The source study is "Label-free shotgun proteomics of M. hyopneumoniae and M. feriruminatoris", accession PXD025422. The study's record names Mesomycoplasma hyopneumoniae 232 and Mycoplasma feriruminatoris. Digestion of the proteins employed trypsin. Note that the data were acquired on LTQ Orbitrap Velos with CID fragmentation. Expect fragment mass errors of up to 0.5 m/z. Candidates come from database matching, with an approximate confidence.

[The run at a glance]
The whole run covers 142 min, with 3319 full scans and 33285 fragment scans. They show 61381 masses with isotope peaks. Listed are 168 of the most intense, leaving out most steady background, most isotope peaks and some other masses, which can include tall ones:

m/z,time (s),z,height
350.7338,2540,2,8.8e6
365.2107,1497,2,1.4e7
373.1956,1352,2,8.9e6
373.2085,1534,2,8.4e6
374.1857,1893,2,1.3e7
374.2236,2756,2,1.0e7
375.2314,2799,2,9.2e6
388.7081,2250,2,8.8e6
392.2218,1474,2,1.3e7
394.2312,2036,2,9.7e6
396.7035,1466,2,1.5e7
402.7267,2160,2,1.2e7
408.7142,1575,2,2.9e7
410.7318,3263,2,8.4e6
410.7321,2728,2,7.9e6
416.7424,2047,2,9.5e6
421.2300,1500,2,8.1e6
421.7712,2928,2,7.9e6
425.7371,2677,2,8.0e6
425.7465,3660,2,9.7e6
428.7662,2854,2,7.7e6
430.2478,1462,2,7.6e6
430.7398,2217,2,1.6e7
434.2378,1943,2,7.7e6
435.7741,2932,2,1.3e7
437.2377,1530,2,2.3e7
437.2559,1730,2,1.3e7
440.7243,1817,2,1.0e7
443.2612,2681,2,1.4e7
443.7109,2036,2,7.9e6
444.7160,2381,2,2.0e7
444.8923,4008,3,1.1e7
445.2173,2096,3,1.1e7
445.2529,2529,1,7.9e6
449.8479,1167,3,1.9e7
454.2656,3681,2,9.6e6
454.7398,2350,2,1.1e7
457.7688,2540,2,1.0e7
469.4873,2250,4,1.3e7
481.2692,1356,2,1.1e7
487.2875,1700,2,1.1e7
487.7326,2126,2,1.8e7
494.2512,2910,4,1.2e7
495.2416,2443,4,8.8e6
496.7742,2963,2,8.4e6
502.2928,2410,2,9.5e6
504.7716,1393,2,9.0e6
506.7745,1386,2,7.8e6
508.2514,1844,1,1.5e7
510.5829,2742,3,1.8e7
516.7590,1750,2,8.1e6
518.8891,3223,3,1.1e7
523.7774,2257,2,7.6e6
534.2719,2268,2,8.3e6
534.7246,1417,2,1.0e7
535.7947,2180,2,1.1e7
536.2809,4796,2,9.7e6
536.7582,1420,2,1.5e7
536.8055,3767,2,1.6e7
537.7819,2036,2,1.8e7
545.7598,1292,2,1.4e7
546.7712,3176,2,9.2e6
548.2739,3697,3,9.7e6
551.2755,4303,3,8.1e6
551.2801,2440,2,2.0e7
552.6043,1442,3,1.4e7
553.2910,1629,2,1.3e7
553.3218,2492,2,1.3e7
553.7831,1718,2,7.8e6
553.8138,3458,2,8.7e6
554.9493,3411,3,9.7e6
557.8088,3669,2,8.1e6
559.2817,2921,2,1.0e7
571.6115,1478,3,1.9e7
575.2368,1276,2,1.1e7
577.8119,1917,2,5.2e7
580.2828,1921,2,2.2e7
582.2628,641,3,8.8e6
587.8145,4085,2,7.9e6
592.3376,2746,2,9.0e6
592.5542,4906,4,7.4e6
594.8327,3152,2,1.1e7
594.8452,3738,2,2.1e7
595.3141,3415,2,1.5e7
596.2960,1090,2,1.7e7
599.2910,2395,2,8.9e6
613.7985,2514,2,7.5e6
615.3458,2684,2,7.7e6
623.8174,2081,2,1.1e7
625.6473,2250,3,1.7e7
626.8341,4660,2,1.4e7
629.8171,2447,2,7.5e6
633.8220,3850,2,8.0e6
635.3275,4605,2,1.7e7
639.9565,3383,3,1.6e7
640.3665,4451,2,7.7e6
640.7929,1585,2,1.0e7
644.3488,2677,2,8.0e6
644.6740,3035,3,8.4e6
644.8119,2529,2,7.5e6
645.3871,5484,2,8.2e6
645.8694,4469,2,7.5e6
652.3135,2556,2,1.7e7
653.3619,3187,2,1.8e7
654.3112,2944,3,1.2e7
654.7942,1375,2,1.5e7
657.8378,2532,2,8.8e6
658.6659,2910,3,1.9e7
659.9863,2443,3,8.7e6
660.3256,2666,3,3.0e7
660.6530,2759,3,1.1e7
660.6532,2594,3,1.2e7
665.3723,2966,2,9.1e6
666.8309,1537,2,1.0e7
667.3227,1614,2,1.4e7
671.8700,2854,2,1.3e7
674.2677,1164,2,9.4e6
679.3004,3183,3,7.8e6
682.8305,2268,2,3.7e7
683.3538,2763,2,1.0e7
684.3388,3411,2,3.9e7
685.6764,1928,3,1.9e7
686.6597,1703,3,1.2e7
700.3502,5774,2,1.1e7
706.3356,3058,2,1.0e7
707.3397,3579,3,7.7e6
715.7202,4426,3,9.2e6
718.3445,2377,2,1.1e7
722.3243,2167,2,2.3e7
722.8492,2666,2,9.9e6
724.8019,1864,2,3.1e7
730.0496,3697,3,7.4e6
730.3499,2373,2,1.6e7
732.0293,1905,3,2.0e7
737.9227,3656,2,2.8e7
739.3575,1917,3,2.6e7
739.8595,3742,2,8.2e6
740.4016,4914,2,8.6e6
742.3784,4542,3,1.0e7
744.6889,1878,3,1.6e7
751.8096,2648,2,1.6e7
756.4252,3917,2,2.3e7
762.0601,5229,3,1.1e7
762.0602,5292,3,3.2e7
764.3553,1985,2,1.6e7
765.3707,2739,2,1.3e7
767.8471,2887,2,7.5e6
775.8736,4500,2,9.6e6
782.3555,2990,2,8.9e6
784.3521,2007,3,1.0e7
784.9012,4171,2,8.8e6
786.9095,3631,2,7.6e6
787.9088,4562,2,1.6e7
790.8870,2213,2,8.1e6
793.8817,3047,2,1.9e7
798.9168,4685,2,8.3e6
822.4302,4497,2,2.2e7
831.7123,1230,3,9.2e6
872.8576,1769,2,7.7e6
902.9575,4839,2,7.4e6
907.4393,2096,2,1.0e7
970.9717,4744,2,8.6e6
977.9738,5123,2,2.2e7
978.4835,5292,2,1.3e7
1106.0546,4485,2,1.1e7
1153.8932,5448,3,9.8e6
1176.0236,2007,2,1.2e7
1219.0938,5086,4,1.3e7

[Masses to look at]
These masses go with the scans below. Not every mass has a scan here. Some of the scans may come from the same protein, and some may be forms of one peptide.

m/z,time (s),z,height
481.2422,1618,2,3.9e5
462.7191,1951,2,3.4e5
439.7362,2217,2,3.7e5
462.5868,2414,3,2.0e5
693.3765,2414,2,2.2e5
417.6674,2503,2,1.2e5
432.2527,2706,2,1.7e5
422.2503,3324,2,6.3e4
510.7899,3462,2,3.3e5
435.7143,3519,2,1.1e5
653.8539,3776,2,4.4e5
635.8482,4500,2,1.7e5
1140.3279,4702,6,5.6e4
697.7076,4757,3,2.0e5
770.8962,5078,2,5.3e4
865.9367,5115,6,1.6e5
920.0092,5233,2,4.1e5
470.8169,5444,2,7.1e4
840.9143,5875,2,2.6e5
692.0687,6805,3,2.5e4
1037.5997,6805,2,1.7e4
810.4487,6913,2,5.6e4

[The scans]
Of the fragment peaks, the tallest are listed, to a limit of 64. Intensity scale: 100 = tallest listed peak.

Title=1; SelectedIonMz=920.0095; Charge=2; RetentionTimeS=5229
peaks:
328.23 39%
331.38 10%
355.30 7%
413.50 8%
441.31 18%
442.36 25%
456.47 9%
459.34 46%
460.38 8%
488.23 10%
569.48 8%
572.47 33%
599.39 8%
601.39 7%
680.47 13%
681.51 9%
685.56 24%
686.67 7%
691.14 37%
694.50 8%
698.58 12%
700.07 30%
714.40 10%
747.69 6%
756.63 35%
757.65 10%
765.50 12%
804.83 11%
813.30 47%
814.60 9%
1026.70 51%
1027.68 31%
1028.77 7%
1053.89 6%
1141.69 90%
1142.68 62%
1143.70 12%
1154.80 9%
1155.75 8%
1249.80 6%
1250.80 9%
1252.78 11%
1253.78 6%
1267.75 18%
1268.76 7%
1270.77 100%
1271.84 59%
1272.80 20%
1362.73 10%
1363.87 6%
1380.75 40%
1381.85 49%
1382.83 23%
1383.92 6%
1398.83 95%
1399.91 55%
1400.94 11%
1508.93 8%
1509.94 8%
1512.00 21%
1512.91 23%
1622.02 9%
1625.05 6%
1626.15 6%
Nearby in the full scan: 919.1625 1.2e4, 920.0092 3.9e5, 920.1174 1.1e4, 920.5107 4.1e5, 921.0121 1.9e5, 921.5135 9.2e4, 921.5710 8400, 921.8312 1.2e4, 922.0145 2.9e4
Leading candidate: TILIQEDDPELIQLAK
Confidence in the match: high
Ion assignments: 1270.77 y11 | 1398.83 y12 | 1141.69 y10 | 1142.68 y10 M+1 | 1271.84 y11 M+1 | 1399.91 y12 M+1 | 1026.70 y9 | 813.30 y14^2 | 459.34 y4 | 1380.75 b12 | 328.23 b3 | 756.63 y13^2 | 572.47 y5 | 1027.68 y9 M+1 | 700.07 y12^2 | 442.36 y4-NH3 | 685.56 y6 | 1512.91 y13 M+1 | 1512.00 y13 | 441.31 b4 | 1267.75 b11 | 680.47 b6-H2O | 698.58 b6 | 1252.78 y11-H2O | 331.38 y3 | 1362.73 b12-H2O | 1154.80 b10 | 814.60 y7 | 1622.02 b14 | 456.47 y8^2 | 413.50 a4 | 569.48 b5 | 1509.94 b13 M+1 | 1508.93 b13 | 460.38 y4 M+1 | 1155.75 b10 M+1 | 1268.76 b11 M+1 | 686.67 y6 M+1 | 747.69 y13-H2O^2 | 1626.15 y14 M+1 | 1625.05 y14 | 1249.80 b11-H2O

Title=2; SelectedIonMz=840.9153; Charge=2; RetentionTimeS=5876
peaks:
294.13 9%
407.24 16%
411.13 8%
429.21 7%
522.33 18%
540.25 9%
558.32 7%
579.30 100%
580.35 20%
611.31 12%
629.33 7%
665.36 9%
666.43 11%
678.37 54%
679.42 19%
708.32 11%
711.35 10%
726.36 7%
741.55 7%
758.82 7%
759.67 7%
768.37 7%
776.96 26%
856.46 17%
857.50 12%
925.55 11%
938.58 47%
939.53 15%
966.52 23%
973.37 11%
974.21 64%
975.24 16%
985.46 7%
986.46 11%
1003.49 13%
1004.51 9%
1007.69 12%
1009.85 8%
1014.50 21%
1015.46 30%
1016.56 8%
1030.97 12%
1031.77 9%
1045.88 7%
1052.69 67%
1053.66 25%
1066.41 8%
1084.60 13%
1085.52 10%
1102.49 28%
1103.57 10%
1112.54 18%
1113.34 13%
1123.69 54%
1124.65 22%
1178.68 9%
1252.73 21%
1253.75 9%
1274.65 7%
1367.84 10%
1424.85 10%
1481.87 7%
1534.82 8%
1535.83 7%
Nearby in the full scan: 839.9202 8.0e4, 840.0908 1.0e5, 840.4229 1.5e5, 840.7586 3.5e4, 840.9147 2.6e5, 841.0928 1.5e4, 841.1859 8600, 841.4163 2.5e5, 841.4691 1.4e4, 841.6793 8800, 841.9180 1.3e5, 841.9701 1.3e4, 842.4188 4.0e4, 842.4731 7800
Leading candidate: GAAGGDEANIFVGDLFK
Confidence in the match: high
Ion assignments: 579.30 y5 | 1052.69 y9 | 1123.69 y10 | 678.37 y6 | 938.58 y8 | 1102.49 b12 | 776.96 y15^2 | 1053.66 y9 M+1 | 1124.65 y10 M+1 | 1252.73 y11 | 580.35 y5 M+1 | 679.42 y6 M+1 | 522.33 y4 | 856.46 b10 | 407.24 y3 | 939.53 y8 M+1 | 1003.49 b11 | 1084.60 b12-H2O | 857.50 b10 M+1 | 611.31 b8-H2O | 986.46 b11-NH3 | 1367.84 y12 | 1103.57 b12 M+1 | 1424.85 y13 | 540.25 b7-H2O | 1253.75 y11 M+1 | 1004.51 b11 M+1 | 294.13 y2 | 411.13 b6-H2O | 726.36 b9-NH3 | 558.32 b7 | 741.55 y14^2 | 429.21 b6 | 1481.87 y14 | 985.46 b11-H2O | 1274.65 b14 | 629.33 b8

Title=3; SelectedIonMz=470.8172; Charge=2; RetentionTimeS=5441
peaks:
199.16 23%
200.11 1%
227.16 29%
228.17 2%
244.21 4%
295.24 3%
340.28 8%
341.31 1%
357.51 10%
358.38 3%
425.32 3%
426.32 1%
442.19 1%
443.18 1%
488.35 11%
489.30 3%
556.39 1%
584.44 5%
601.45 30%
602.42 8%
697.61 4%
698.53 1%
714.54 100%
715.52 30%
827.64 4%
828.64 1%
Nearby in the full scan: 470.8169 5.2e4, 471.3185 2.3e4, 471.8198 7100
Leading candidate: LLILMLPK
Confidence in the match: high
Ion assignments: 714.54 y6 | 601.45 y5 | 715.52 y6 M+1 | 227.16 b2 or y2-NH3 | 199.16 a2 | 488.35 y4 | 357.51 y6^2 or y3 | 340.28 b3 | 602.42 y5 M+1 | 244.21 y2 | 827.64 y7 | 697.61 b6 | 425.32 a4 | 489.30 y4 M+1 | 828.64 y7 M+1 | 698.53 b6 M+1

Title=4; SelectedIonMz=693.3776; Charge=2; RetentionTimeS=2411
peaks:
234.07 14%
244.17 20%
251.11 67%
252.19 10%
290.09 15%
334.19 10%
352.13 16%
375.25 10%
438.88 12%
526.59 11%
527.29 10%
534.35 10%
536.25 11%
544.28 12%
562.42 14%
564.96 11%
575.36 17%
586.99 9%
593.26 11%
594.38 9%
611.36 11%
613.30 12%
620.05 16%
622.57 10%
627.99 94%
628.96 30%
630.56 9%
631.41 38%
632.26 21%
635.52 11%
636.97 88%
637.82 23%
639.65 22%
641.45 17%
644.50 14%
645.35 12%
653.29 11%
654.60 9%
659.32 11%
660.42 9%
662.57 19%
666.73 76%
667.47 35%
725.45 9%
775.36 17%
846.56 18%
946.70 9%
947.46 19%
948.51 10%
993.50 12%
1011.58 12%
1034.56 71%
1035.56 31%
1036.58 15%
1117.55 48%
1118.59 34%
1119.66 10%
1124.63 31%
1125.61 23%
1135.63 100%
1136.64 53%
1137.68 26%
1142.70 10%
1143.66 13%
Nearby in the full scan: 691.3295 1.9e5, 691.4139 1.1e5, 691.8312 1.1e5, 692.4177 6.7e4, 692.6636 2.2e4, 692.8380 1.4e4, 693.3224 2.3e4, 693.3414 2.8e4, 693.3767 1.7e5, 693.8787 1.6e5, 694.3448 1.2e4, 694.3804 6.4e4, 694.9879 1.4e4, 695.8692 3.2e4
Leading candidate: IHTSTATVTVMPK
Confidence in the match: high
Ion assignments: 1135.63 y11 | 636.97 y12^2 | 1034.56 y10 | 251.11 b2 | 1136.64 y11 M+1 | 1035.56 y10 M+1 | 1124.63 b11-H2O | 1125.61 b11-H2O M+1 | 244.17 y2 | 947.46 y9 | 846.56 y8 | 775.36 y7 | 575.36 y5 | 352.13 b3 | 993.50 b10-H2O | 1011.58 b10 | 593.26 b6-H2O | 611.36 b6 | 375.25 y3 | 948.51 y9 M+1 | 334.19 b3-H2O | 1142.70 b11

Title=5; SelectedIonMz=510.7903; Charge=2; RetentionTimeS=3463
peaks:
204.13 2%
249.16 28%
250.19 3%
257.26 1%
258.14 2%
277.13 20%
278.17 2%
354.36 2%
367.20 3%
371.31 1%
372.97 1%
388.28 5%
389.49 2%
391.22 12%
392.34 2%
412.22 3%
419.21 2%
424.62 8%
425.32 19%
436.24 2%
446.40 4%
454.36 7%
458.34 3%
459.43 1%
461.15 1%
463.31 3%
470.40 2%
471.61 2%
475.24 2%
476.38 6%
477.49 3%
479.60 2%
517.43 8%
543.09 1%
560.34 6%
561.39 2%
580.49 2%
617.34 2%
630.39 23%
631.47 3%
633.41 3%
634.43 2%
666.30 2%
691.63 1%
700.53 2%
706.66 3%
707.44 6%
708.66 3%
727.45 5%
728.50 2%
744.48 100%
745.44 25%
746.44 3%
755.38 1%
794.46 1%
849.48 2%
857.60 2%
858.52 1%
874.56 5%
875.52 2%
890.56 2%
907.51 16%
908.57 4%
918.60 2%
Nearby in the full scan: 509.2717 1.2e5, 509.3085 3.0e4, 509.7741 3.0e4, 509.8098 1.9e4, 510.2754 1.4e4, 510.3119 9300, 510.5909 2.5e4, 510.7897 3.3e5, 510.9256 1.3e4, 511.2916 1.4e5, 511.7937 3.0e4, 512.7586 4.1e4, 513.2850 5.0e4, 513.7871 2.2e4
Leading candidate: IYNLELQK
Confidence in the match: high
Ion assignments: 744.48 y6 | 249.16 a2 | 745.44 y6 M+1 | 630.39 y5 | 277.13 b2 | 907.51 y7 | 391.22 b3 | 517.43 y4 | 454.36 y7^2 | 476.38 a4 | 727.45 y6-NH3 | 388.28 y3 | 874.56 b7 | 908.57 y7 M+1 | 631.47 y5 M+1 | 746.44 b6 | 633.41 b5 | 875.52 b7 M+1 | 392.34 b3 M+1

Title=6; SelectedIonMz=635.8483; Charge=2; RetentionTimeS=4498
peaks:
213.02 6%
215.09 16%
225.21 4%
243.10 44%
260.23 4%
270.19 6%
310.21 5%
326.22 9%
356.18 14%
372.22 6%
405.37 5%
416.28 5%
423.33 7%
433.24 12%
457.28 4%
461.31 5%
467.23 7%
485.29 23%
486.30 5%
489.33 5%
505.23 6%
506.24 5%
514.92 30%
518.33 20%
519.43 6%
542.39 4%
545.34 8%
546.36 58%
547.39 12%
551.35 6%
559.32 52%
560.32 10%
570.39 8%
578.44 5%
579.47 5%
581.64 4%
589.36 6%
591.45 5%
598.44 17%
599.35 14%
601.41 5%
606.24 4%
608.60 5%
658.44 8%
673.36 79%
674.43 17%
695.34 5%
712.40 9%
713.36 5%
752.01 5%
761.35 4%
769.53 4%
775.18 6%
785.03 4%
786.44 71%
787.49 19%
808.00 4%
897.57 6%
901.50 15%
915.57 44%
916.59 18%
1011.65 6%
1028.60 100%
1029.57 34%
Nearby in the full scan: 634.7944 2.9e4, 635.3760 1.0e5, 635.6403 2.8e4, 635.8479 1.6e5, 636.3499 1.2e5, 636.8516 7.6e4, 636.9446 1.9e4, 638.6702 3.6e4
Leading candidate: IEIEINPSDLK
Confidence in the match: high
Ion assignments: 1028.60 y9 | 673.36 y6 | 786.44 y7 | 559.32 y5 | 243.10 b2 | 915.57 y8 | 1029.57 y9 M+1 | 514.92 y9^2 | 485.29 b4 | 787.49 y7 M+1 | 916.59 y8 M+1 | 674.43 y6 M+1 | 598.44 b5 | 215.09 a2 | 356.18 b3 | 560.32 y5 M+1 | 712.40 b6 | 570.39 a5 or y10-H2O^2 | 467.23 b4-H2O | 897.57 y8-H2O | 695.34 b6-NH3 | 486.30 b4 M+1 | 713.36 b6 M+1 | 457.28 a4 | 260.23 y2 | 225.21 b2-H2O | 542.39 y5-NH3

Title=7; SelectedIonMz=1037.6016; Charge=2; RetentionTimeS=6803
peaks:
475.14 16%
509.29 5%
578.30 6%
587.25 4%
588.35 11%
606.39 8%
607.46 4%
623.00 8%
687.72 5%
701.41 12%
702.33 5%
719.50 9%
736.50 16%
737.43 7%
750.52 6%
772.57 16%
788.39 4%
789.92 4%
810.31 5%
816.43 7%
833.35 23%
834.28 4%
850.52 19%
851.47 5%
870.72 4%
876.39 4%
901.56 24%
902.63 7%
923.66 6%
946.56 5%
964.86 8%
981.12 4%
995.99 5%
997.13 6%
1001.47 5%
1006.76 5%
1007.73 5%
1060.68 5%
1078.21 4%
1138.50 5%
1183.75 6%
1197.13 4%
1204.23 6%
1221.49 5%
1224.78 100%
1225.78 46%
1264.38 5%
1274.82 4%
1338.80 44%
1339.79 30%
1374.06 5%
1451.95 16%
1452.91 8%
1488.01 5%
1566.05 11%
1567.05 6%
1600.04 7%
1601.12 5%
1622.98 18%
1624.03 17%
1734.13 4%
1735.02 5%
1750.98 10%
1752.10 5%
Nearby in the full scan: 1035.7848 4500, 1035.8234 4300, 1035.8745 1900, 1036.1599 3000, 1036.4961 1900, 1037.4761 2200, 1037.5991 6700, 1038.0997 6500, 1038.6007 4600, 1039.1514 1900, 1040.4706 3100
Leading candidate: PIIQGNLNPIIEALLAQEK
Confidence in the match: high
Ion assignments: 1224.78 y11 | 1225.78 y11 M+1 | 1338.80 y12 | 1339.79 y12 M+1 | 901.56 y8 | 850.52 b8 | 1622.98 y15 | 1624.03 y15 M+1 | 475.14 y4 | 772.57 y7 | 736.50 b7 | 1451.95 y13 | 701.41 y6 | 588.35 y5 | 1566.05 y14 | 1750.98 y16 | 719.50 b7-NH3 | 1452.91 y13 M+1 | 606.39 b6-NH3 | 1600.04 b15 | 737.43 b7 M+1 | 902.63 y8 M+1 | 1567.05 y14 M+1 | 1752.10 y16 M+1 | 702.33 y6 M+1 | 1601.12 b15 M+1 | 851.47 b8 M+1 | 509.29 b5 | 1060.68 b10 | 1274.82 a12

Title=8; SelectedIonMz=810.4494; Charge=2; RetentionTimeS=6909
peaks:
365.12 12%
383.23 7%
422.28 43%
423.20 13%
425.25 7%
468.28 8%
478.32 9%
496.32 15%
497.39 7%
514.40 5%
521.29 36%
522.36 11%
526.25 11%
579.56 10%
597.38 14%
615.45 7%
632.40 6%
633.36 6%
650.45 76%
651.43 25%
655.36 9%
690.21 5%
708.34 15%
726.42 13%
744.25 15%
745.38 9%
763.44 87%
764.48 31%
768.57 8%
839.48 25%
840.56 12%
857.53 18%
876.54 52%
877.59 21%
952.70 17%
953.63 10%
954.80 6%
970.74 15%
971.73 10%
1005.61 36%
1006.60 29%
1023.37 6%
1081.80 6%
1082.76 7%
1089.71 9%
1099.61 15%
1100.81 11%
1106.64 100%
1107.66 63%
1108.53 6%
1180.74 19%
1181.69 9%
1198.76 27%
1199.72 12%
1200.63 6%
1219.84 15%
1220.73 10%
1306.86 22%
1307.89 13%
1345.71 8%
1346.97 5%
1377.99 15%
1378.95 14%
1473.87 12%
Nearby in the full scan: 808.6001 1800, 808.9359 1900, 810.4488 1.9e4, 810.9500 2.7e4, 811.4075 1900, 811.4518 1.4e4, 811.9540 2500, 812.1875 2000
Leading candidate: EIASITEIIEVFQK
Confidence in the match: high
Ion assignments: 1106.64 y9 | 763.44 y6 | 650.45 y5 | 1107.66 y9 M+1 | 876.54 y7 | 422.28 y3 | 1005.61 y8 | 521.29 y4 | 764.48 y6 M+1 | 1006.60 y8 M+1 | 1198.76 b11 | 651.43 y5 M+1 | 839.48 b8-H2O | 1306.86 y11 | 877.59 y7 M+1 | 1180.74 b11-H2O | 857.53 b8 | 496.32 b5-H2O | 1219.84 y10 | 970.74 b9 | 1099.61 b10 | 597.38 b6-H2O | 726.42 b7-H2O | 423.20 y3 M+1 | 1307.89 y11 M+1 | 1473.87 b13 | 1199.72 b11 M+1 | 840.56 b8-H2O M+1 | 522.36 y4 M+1 | 1220.73 y10 M+1 | 971.73 b9 M+1 | 1181.69 b11-H2O M+1 | 1089.71 y9-NH3 | 1345.71 b12 | 383.23 b4-H2O | 615.45 b6 | 633.36 y5-NH3 | 632.40 y5-H2O | 514.40 b5

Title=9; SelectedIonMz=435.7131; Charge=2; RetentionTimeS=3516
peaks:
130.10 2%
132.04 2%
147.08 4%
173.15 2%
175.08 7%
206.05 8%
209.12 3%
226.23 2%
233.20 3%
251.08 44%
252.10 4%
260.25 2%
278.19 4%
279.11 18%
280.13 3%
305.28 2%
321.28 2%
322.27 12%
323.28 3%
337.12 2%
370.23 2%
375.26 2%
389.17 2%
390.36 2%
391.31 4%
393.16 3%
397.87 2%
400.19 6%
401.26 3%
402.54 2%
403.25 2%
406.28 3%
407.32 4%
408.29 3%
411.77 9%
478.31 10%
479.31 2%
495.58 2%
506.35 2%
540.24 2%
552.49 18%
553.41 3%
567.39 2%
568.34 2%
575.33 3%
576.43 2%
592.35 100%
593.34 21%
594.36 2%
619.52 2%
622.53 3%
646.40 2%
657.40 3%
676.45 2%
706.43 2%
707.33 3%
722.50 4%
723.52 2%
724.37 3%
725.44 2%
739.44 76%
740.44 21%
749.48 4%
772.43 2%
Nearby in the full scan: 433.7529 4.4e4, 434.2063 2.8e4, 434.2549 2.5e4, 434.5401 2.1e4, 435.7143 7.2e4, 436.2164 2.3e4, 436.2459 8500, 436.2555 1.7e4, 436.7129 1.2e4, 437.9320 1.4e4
Leading candidate: MFNSLMK
Confidence in the match: high
Ion assignments: 592.35 y5 | 739.44 y6 | 251.08 a2 | 593.34 b5 | 740.44 y6 M+1 | 279.11 b2 | 478.31 y4 | 391.31 y3 | 278.19 y2 | 147.08 y1 | 393.16 b3 | 724.37 b6 | 707.33 b6-NH3 | 375.26 b3-H2O | 594.36 b5 M+1 | 130.10 y1-NH3 | 479.31 y4 M+1 | 706.43 b6-H2O | 725.44 b6 M+1

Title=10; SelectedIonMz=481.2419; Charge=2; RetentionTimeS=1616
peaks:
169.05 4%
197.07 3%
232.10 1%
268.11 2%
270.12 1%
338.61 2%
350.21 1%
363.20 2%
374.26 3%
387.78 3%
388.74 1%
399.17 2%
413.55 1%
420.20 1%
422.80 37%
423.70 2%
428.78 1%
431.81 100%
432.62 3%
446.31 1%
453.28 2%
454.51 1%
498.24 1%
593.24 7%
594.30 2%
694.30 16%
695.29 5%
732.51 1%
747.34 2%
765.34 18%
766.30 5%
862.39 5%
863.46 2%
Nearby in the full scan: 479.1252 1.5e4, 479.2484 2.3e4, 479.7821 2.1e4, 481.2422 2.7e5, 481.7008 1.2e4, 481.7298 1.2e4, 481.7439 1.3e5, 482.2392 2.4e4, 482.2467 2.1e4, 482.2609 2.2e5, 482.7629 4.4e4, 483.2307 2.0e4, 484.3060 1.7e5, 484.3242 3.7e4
Leading candidate: VPATETMGR
Confidence in the match: high
Ion assignments: 431.81 y8^2 | 422.80 y8-H2O^2 | 765.34 y7 | 694.30 y6 | 593.24 y5 | 862.39 y8 | 766.30 y7 M+1 | 695.29 y6 M+1 | 169.05 a2 | 197.07 b2 | 374.26 y7-H2O^2 | 747.34 y7-H2O | 338.61 y6-H2O^2 | 863.46 y8 M+1 | 594.30 y5 M+1 | 363.20 y3 | 498.24 b5 | 232.10 y2

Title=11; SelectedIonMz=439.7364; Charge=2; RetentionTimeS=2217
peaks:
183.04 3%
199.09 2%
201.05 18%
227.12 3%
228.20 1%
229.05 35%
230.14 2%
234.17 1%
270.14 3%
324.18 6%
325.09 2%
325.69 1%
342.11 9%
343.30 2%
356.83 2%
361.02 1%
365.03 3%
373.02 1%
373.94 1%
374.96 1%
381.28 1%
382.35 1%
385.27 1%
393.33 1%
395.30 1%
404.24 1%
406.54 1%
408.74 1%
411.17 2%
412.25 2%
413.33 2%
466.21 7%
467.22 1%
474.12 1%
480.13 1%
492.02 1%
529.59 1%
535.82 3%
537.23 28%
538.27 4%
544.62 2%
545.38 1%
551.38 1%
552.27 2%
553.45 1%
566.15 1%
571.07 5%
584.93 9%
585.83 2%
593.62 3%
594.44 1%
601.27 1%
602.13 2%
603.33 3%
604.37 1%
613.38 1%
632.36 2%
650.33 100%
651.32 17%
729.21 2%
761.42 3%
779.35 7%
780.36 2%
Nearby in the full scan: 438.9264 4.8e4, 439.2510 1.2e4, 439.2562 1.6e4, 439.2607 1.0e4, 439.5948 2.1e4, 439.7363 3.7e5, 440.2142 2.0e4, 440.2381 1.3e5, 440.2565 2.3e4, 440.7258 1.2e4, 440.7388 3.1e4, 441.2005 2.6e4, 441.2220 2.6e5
Leading candidate: VEIATMSK
Confidence in the match: high
Ion assignments: 650.33 y6 | 229.05 b2 | 537.23 y5 | 201.05 a2 | 651.32 y6 M+1 | 342.11 b3 | 779.35 y7 | 466.21 y4 | 324.18 b3-H2O | 538.27 y5 M+1 | 761.42 y7-H2O | 365.03 y3 | 632.36 y6-H2O | 413.33 b4 | 780.36 y7 M+1 | 467.22 y4 M+1

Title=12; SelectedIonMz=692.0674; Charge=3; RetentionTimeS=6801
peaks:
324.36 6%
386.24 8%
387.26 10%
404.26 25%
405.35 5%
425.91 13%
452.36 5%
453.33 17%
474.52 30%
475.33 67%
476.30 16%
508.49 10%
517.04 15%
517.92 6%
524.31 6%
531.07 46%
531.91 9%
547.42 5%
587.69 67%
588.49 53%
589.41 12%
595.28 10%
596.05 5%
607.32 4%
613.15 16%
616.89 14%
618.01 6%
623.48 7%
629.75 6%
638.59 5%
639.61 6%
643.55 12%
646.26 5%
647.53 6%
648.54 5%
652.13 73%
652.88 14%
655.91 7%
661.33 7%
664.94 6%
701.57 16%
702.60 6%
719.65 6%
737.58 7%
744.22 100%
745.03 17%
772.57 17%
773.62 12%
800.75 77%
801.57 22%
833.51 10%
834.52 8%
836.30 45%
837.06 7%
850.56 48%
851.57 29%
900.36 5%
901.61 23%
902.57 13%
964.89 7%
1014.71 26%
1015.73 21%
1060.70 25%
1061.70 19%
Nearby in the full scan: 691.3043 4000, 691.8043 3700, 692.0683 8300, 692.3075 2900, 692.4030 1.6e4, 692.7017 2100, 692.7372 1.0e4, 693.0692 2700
The same neutral mass as scan 7, at another charge and at about the same time. The peaks in common include that scan's b8, b10, y4, y6, y7 and y8.
Leading candidate: PIIQGNLNPIIEALLAQEK
Confidence in the match: high
Ion assignments: 744.22 b14^2 | 800.75 b15^2 | 652.13 b12^2 | 587.69 b11^2 | 475.33 y4 | 850.56 b8 | 531.07 b10^2 | 836.30 b16^2 | 474.52 b9^2 | 851.57 b8 M+1 | 1014.71 y9 | 1060.70 b10 | 404.26 y3 | 901.61 y8 | 1061.70 b10 M+1 | 772.57 y7 | 476.30 y4 M+1 | 613.15 y11^2 | 701.57 y6 | 902.57 y8 M+1 | 387.26 y3-NH3 | 833.51 b8-NH3 | 964.89 b18^2 | 623.48 b6 | 702.60 y6 M+1 | 324.36 b3 | 405.35 y3 M+1 | 900.36 b17^2 | 452.36 b4

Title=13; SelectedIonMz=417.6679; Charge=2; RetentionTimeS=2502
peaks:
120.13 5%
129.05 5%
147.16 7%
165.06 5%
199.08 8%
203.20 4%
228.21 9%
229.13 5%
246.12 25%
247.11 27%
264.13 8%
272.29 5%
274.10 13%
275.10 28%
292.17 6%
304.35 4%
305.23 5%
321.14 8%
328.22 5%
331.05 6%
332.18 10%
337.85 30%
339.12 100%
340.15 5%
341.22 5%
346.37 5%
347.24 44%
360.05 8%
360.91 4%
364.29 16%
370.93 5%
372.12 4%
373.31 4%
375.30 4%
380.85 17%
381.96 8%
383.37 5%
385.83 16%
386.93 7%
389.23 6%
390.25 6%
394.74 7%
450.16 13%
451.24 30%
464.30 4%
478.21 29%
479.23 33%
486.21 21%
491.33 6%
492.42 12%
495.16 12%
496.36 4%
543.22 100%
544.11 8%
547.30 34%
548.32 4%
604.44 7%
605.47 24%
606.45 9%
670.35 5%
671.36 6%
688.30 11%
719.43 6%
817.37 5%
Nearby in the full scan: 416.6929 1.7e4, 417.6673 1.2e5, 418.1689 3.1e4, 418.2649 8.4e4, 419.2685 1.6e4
Leading candidate: unknown

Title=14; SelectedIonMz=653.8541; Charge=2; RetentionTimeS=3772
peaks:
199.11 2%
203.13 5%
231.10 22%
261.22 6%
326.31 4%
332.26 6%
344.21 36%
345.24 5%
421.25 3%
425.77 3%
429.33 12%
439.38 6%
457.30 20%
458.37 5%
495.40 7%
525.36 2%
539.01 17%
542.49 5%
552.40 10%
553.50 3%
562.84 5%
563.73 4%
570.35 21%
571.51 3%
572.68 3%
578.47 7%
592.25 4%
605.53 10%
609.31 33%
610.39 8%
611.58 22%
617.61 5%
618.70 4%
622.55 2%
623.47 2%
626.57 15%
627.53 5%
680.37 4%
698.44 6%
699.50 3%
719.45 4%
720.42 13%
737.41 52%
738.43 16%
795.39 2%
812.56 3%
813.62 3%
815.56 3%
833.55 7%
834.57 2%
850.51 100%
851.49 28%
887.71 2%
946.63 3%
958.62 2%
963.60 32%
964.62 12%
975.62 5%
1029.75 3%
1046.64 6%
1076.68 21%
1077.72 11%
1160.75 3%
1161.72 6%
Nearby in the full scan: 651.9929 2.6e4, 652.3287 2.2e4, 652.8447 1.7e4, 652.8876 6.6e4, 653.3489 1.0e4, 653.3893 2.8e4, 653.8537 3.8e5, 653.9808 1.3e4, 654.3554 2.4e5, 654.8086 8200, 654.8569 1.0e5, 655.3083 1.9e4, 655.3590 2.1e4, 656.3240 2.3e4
Leading candidate: TELILQNYANK
Confidence in the match: high
Ion assignments: 850.51 y7 | 737.41 y6 | 344.21 b3 | 609.31 y5 | 963.60 y8 | 851.49 y7 M+1 | 231.10 b2 | 1076.68 y9 | 570.35 b5 | 457.30 b4 | 539.01 y9^2 | 738.43 y6 M+1 | 720.42 y6-NH3 | 964.62 y8 M+1 | 429.33 a4 | 1077.72 y9 M+1 | 552.40 b5-H2O | 610.39 y5 M+1 | 833.55 y7-NH3 | 495.40 y4 | 439.38 b4-H2O | 261.22 y2 | 1046.64 b9 | 698.44 b6 | 332.26 y3 | 203.13 a2 | 975.62 b8 | 458.37 b4 M+1 | 592.25 y5-NH3 | 326.31 b3-H2O | 680.37 b6-H2O | 946.63 y8-NH3 | 553.50 b5-H2O M+1 | 812.56 b7 | 1160.75 b10 | 425.77 y7^2 | 699.50 b6 M+1 | 571.51 b5 M+1 | 795.39 b7-NH3 | 958.62 b8-NH3 | 834.57 y7-NH3 M+1

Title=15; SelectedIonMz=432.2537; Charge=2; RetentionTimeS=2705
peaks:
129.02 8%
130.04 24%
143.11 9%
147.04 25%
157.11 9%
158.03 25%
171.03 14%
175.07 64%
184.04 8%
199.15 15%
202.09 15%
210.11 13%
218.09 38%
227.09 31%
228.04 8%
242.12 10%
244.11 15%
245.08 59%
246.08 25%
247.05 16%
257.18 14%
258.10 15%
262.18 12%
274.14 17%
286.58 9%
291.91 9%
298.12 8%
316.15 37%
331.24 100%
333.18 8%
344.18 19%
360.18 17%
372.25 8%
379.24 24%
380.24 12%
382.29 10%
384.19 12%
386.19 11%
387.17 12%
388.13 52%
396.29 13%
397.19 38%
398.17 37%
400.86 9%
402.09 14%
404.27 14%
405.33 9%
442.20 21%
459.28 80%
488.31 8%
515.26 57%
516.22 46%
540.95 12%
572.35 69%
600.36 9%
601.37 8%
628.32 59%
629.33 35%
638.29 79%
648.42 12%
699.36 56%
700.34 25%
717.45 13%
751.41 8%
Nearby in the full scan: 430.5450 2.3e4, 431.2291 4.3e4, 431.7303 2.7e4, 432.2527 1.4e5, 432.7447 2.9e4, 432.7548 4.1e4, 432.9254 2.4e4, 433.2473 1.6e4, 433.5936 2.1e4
Leading candidate: QYLQIAK
Confidence in the match: high
Ion assignments: 331.24 y3 | 459.28 y4 | 572.35 y5 | 628.32 b5-H2O | 515.26 b4-H2O | 699.36 b6-H2O | 388.13 b3-NH3 | 218.09 y2 | 147.04 y1 | 130.04 y1-NH3 | 442.20 y4-NH3 | 274.14 b2-H2O | 717.45 b6 or y6-H2O | 387.17 b3-H2O

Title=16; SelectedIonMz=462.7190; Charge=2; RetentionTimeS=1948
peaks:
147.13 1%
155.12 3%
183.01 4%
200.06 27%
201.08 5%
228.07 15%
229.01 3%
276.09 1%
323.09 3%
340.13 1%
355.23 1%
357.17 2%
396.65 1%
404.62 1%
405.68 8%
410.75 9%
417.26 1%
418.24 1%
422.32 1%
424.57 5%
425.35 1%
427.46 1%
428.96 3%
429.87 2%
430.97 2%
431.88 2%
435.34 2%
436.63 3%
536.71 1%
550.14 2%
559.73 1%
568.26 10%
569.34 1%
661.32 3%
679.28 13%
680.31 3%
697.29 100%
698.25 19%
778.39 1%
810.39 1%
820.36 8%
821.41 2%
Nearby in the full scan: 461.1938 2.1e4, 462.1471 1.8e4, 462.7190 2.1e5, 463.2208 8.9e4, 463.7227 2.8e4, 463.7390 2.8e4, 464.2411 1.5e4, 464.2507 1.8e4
Leading candidate: NIEEYEK
Confidence in the match: fairly high
Ion assignments: 697.29 y5 | 200.06 a2 | 698.25 y5 M+1 | 228.07 b2 | 679.28 y5-H2O | 568.26 y4 | 405.68 y6^2 | 550.14 y4-H2O | 357.17 b3 | 569.34 y4 M+1

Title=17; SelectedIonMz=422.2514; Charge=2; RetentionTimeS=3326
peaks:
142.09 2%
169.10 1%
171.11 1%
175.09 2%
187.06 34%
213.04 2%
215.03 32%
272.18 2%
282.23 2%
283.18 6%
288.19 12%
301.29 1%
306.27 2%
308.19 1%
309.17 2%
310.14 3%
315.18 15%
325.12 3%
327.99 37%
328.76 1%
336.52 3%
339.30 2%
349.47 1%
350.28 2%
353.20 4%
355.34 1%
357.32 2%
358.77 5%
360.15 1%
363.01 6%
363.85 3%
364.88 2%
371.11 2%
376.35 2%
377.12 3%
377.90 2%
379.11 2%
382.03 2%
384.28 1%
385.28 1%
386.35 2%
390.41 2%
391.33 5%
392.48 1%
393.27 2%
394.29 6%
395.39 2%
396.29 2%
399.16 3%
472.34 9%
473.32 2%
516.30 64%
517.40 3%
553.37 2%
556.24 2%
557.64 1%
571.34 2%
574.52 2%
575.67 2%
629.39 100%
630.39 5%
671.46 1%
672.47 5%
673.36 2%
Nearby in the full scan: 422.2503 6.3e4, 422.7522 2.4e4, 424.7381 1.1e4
Leading candidate: DVIVEIR
Confidence in the match: high
Ion assignments: 629.39 y5 | 516.30 y4 | 327.99 b3 | 187.06 a2 | 215.03 b2 | 315.18 y5^2 | 288.19 y2 | 630.39 y5 M+1 | 517.40 y4 M+1 | 310.14 b3-H2O | 556.24 b5 | 175.09 y1

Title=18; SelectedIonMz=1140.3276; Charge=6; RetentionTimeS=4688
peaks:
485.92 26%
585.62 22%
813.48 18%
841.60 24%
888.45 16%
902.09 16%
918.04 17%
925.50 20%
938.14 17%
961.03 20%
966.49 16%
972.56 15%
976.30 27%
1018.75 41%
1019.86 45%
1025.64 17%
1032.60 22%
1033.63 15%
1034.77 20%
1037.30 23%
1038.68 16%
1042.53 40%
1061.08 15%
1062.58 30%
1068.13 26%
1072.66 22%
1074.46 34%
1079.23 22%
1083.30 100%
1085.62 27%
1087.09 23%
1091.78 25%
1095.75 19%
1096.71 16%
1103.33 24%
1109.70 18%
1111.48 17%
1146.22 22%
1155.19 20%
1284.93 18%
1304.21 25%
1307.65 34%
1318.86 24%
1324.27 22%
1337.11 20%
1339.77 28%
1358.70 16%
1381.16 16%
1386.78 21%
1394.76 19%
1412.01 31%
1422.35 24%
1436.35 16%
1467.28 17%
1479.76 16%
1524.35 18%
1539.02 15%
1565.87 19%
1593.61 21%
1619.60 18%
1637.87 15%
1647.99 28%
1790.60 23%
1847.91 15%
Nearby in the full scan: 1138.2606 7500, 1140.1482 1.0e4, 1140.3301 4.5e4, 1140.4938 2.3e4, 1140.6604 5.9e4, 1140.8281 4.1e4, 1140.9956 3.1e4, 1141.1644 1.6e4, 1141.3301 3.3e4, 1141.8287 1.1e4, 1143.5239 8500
Leading candidate: no reliable match

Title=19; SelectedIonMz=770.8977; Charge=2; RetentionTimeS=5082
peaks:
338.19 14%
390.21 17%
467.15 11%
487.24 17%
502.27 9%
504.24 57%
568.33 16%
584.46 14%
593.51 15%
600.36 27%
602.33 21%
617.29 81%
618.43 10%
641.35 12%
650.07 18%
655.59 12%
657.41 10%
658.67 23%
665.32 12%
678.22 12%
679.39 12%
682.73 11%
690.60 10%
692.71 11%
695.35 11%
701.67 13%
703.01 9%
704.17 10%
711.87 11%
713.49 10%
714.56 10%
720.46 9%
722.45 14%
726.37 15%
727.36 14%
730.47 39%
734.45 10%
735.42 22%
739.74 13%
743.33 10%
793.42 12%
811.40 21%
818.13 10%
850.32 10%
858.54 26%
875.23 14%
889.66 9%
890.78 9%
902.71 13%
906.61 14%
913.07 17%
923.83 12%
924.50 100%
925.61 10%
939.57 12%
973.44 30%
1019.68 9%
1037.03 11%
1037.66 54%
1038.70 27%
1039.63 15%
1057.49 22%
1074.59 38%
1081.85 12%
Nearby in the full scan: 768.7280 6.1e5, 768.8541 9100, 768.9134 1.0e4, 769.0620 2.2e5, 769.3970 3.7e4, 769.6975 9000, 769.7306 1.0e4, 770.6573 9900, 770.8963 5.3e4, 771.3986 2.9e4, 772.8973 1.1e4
Leading candidate: [Gln->pyro-Glu]-QLLETDQILNDQK
Confidence in the match: high
Ion assignments: 924.50 b8 | 617.29 y5 | 504.24 y4 | 1037.66 b9 | 730.47 y6 | 1074.59 y9 | 973.44 y8 | 1038.70 b9 M+1 | 600.36 y5-NH3 | 858.54 y7 | 602.33 y10^2 | 811.40 b7 | 390.21 y3 | 487.24 y4-NH3 or y8^2 | 568.33 b5 | 338.19 b3 | 665.32 b6-H2O | 793.42 b7-H2O | 467.15 b4 | 925.61 b8 M+1 | 618.43 y5 M+1

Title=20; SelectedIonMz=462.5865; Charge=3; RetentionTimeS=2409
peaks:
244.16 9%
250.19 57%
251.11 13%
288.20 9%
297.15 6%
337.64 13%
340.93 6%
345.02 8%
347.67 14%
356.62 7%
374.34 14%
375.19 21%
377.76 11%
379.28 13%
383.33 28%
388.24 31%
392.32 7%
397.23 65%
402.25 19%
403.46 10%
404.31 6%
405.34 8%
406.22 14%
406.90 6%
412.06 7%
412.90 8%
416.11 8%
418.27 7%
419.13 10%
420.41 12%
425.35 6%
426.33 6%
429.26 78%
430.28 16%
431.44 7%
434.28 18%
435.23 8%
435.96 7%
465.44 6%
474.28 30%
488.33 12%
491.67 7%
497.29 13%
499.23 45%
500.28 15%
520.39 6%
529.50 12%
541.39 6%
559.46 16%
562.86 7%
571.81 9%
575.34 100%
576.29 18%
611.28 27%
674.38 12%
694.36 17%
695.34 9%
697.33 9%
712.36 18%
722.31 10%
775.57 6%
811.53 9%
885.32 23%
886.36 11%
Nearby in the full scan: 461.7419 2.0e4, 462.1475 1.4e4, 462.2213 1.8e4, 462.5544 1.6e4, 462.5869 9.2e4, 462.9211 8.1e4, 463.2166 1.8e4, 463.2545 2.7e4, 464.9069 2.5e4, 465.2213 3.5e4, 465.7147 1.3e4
Same neutral mass as scan 4, at another charge and at about the same time. Recurring here: scan 4's b6, y2, y3, y5 and y7.
Leading candidate: IHTSTATVTVMPK
Confidence in the match: high
Ion assignments: 575.34 y5 | 397.23 b8-H2O^2 | 388.24 y7^2 | 474.28 y4 | 611.28 b6 | 375.19 y3 | 712.36 b7 | 576.29 y5 M+1 | 694.36 b7-H2O | 347.67 b7-H2O^2 | 406.22 b8^2 | 497.29 b10-H2O^2 | 337.64 y6^2 | 674.38 y6 | 695.34 b7-H2O M+1 | 811.53 b8 | 244.16 y2 | 288.20 y5^2 | 571.81 b11^2 | 562.86 b11-H2O^2 | 356.62 b7^2 | 775.57 y7 | 297.15 b6-H2O^2 | 465.44 y9-H2O^2

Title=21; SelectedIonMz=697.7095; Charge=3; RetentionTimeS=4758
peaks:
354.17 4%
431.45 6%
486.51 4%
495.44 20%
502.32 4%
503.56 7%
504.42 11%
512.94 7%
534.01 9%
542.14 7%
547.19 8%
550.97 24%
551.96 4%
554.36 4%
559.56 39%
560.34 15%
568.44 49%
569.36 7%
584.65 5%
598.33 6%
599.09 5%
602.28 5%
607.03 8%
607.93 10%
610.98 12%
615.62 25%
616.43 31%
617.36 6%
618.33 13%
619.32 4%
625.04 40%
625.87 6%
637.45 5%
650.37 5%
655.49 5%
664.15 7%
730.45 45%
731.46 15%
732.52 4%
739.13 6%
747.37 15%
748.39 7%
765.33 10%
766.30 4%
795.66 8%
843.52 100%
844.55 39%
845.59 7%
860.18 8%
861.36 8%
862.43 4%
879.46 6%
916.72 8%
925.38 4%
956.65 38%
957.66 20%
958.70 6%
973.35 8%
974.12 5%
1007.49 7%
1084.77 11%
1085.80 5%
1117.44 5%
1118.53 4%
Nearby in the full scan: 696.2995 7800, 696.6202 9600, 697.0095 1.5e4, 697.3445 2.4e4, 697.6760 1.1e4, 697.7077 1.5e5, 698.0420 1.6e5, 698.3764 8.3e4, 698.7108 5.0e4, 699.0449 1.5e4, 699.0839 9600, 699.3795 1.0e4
Leading candidate: EIGHQAENQQILDLEIIK
Confidence in the match: high
Ion assignments: 843.52 y7 | 568.44 b10^2 | 730.45 y6 | 625.04 b11^2 | 559.56 b10-H2O^2 | 844.55 y7 M+1 | 956.65 y8 | 495.44 b9-H2O^2 | 957.66 y8 M+1 | 747.37 b7-H2O | 731.46 y6 M+1 | 618.33 b6-H2O | 1084.77 y9 | 504.42 b9^2 | 765.33 b7 | 534.01 y9-H2O^2 | 861.36 b8-H2O | 607.03 y10^2 | 860.18 b15^2 | 973.35 b17^2 or y17-NH3^2 | 664.15 y11^2 | 1007.49 b9 | 879.46 b8 | 1085.80 y9 M+1 | 766.30 b7 M+1 | 502.32 y4

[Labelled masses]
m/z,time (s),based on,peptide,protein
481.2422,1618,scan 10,VPATETMGR,prfA
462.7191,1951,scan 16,NIEEYEK,prfA
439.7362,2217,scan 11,VEIATMSK,prfA
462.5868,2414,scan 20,IHTSTATVTVMPK,prfA
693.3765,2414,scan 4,IHTSTATVTVMPK,prfA
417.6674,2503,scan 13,not assigned,-
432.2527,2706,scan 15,QYLQIAK,prfA
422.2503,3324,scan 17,DVIVEIR,prfA
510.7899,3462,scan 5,IYNLELQK,prfA
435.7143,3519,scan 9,MFNSLMK,prfA
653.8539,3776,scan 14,TELILQNYANK,prfA
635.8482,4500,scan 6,IEIEINPSDLK,prfA
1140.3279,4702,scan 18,not assigned,-
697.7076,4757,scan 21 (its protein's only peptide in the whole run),EIGHQAENQQILDLEIIK,mhp589 (rests on one peptide)
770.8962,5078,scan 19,[Gln->pyro-Glu]-QLLETDQILNDQK,prfA
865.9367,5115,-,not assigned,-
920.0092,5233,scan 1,TILIQEDDPELIQLAK,prfA
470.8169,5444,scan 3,LLILMLPK,prfA
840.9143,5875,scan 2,GAAGGDEANIFVGDLFK,prfA
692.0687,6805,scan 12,PIIQGNLNPIIEALLAQEK,prfA
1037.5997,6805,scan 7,PIIQGNLNPIIEALLAQEK,prfA
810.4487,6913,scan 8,EIASITEIIEVFQK,prfA

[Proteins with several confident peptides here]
- Scans 1, 2, 3, 4, 5, 6, 7, 8, 9, 10, 11, 12, 14, 15, 16, 17, 19 and 20: 16 peptides of Peptide chain release factor 1 (prfA, Q601F9, Mesomycoplasma hyopneumoniae). These scans cover residues 5-11, 21-54, 67-97, 99-106, 113-136, 190-211, 216-226, 281-288 and 332-361 of its 361 residues.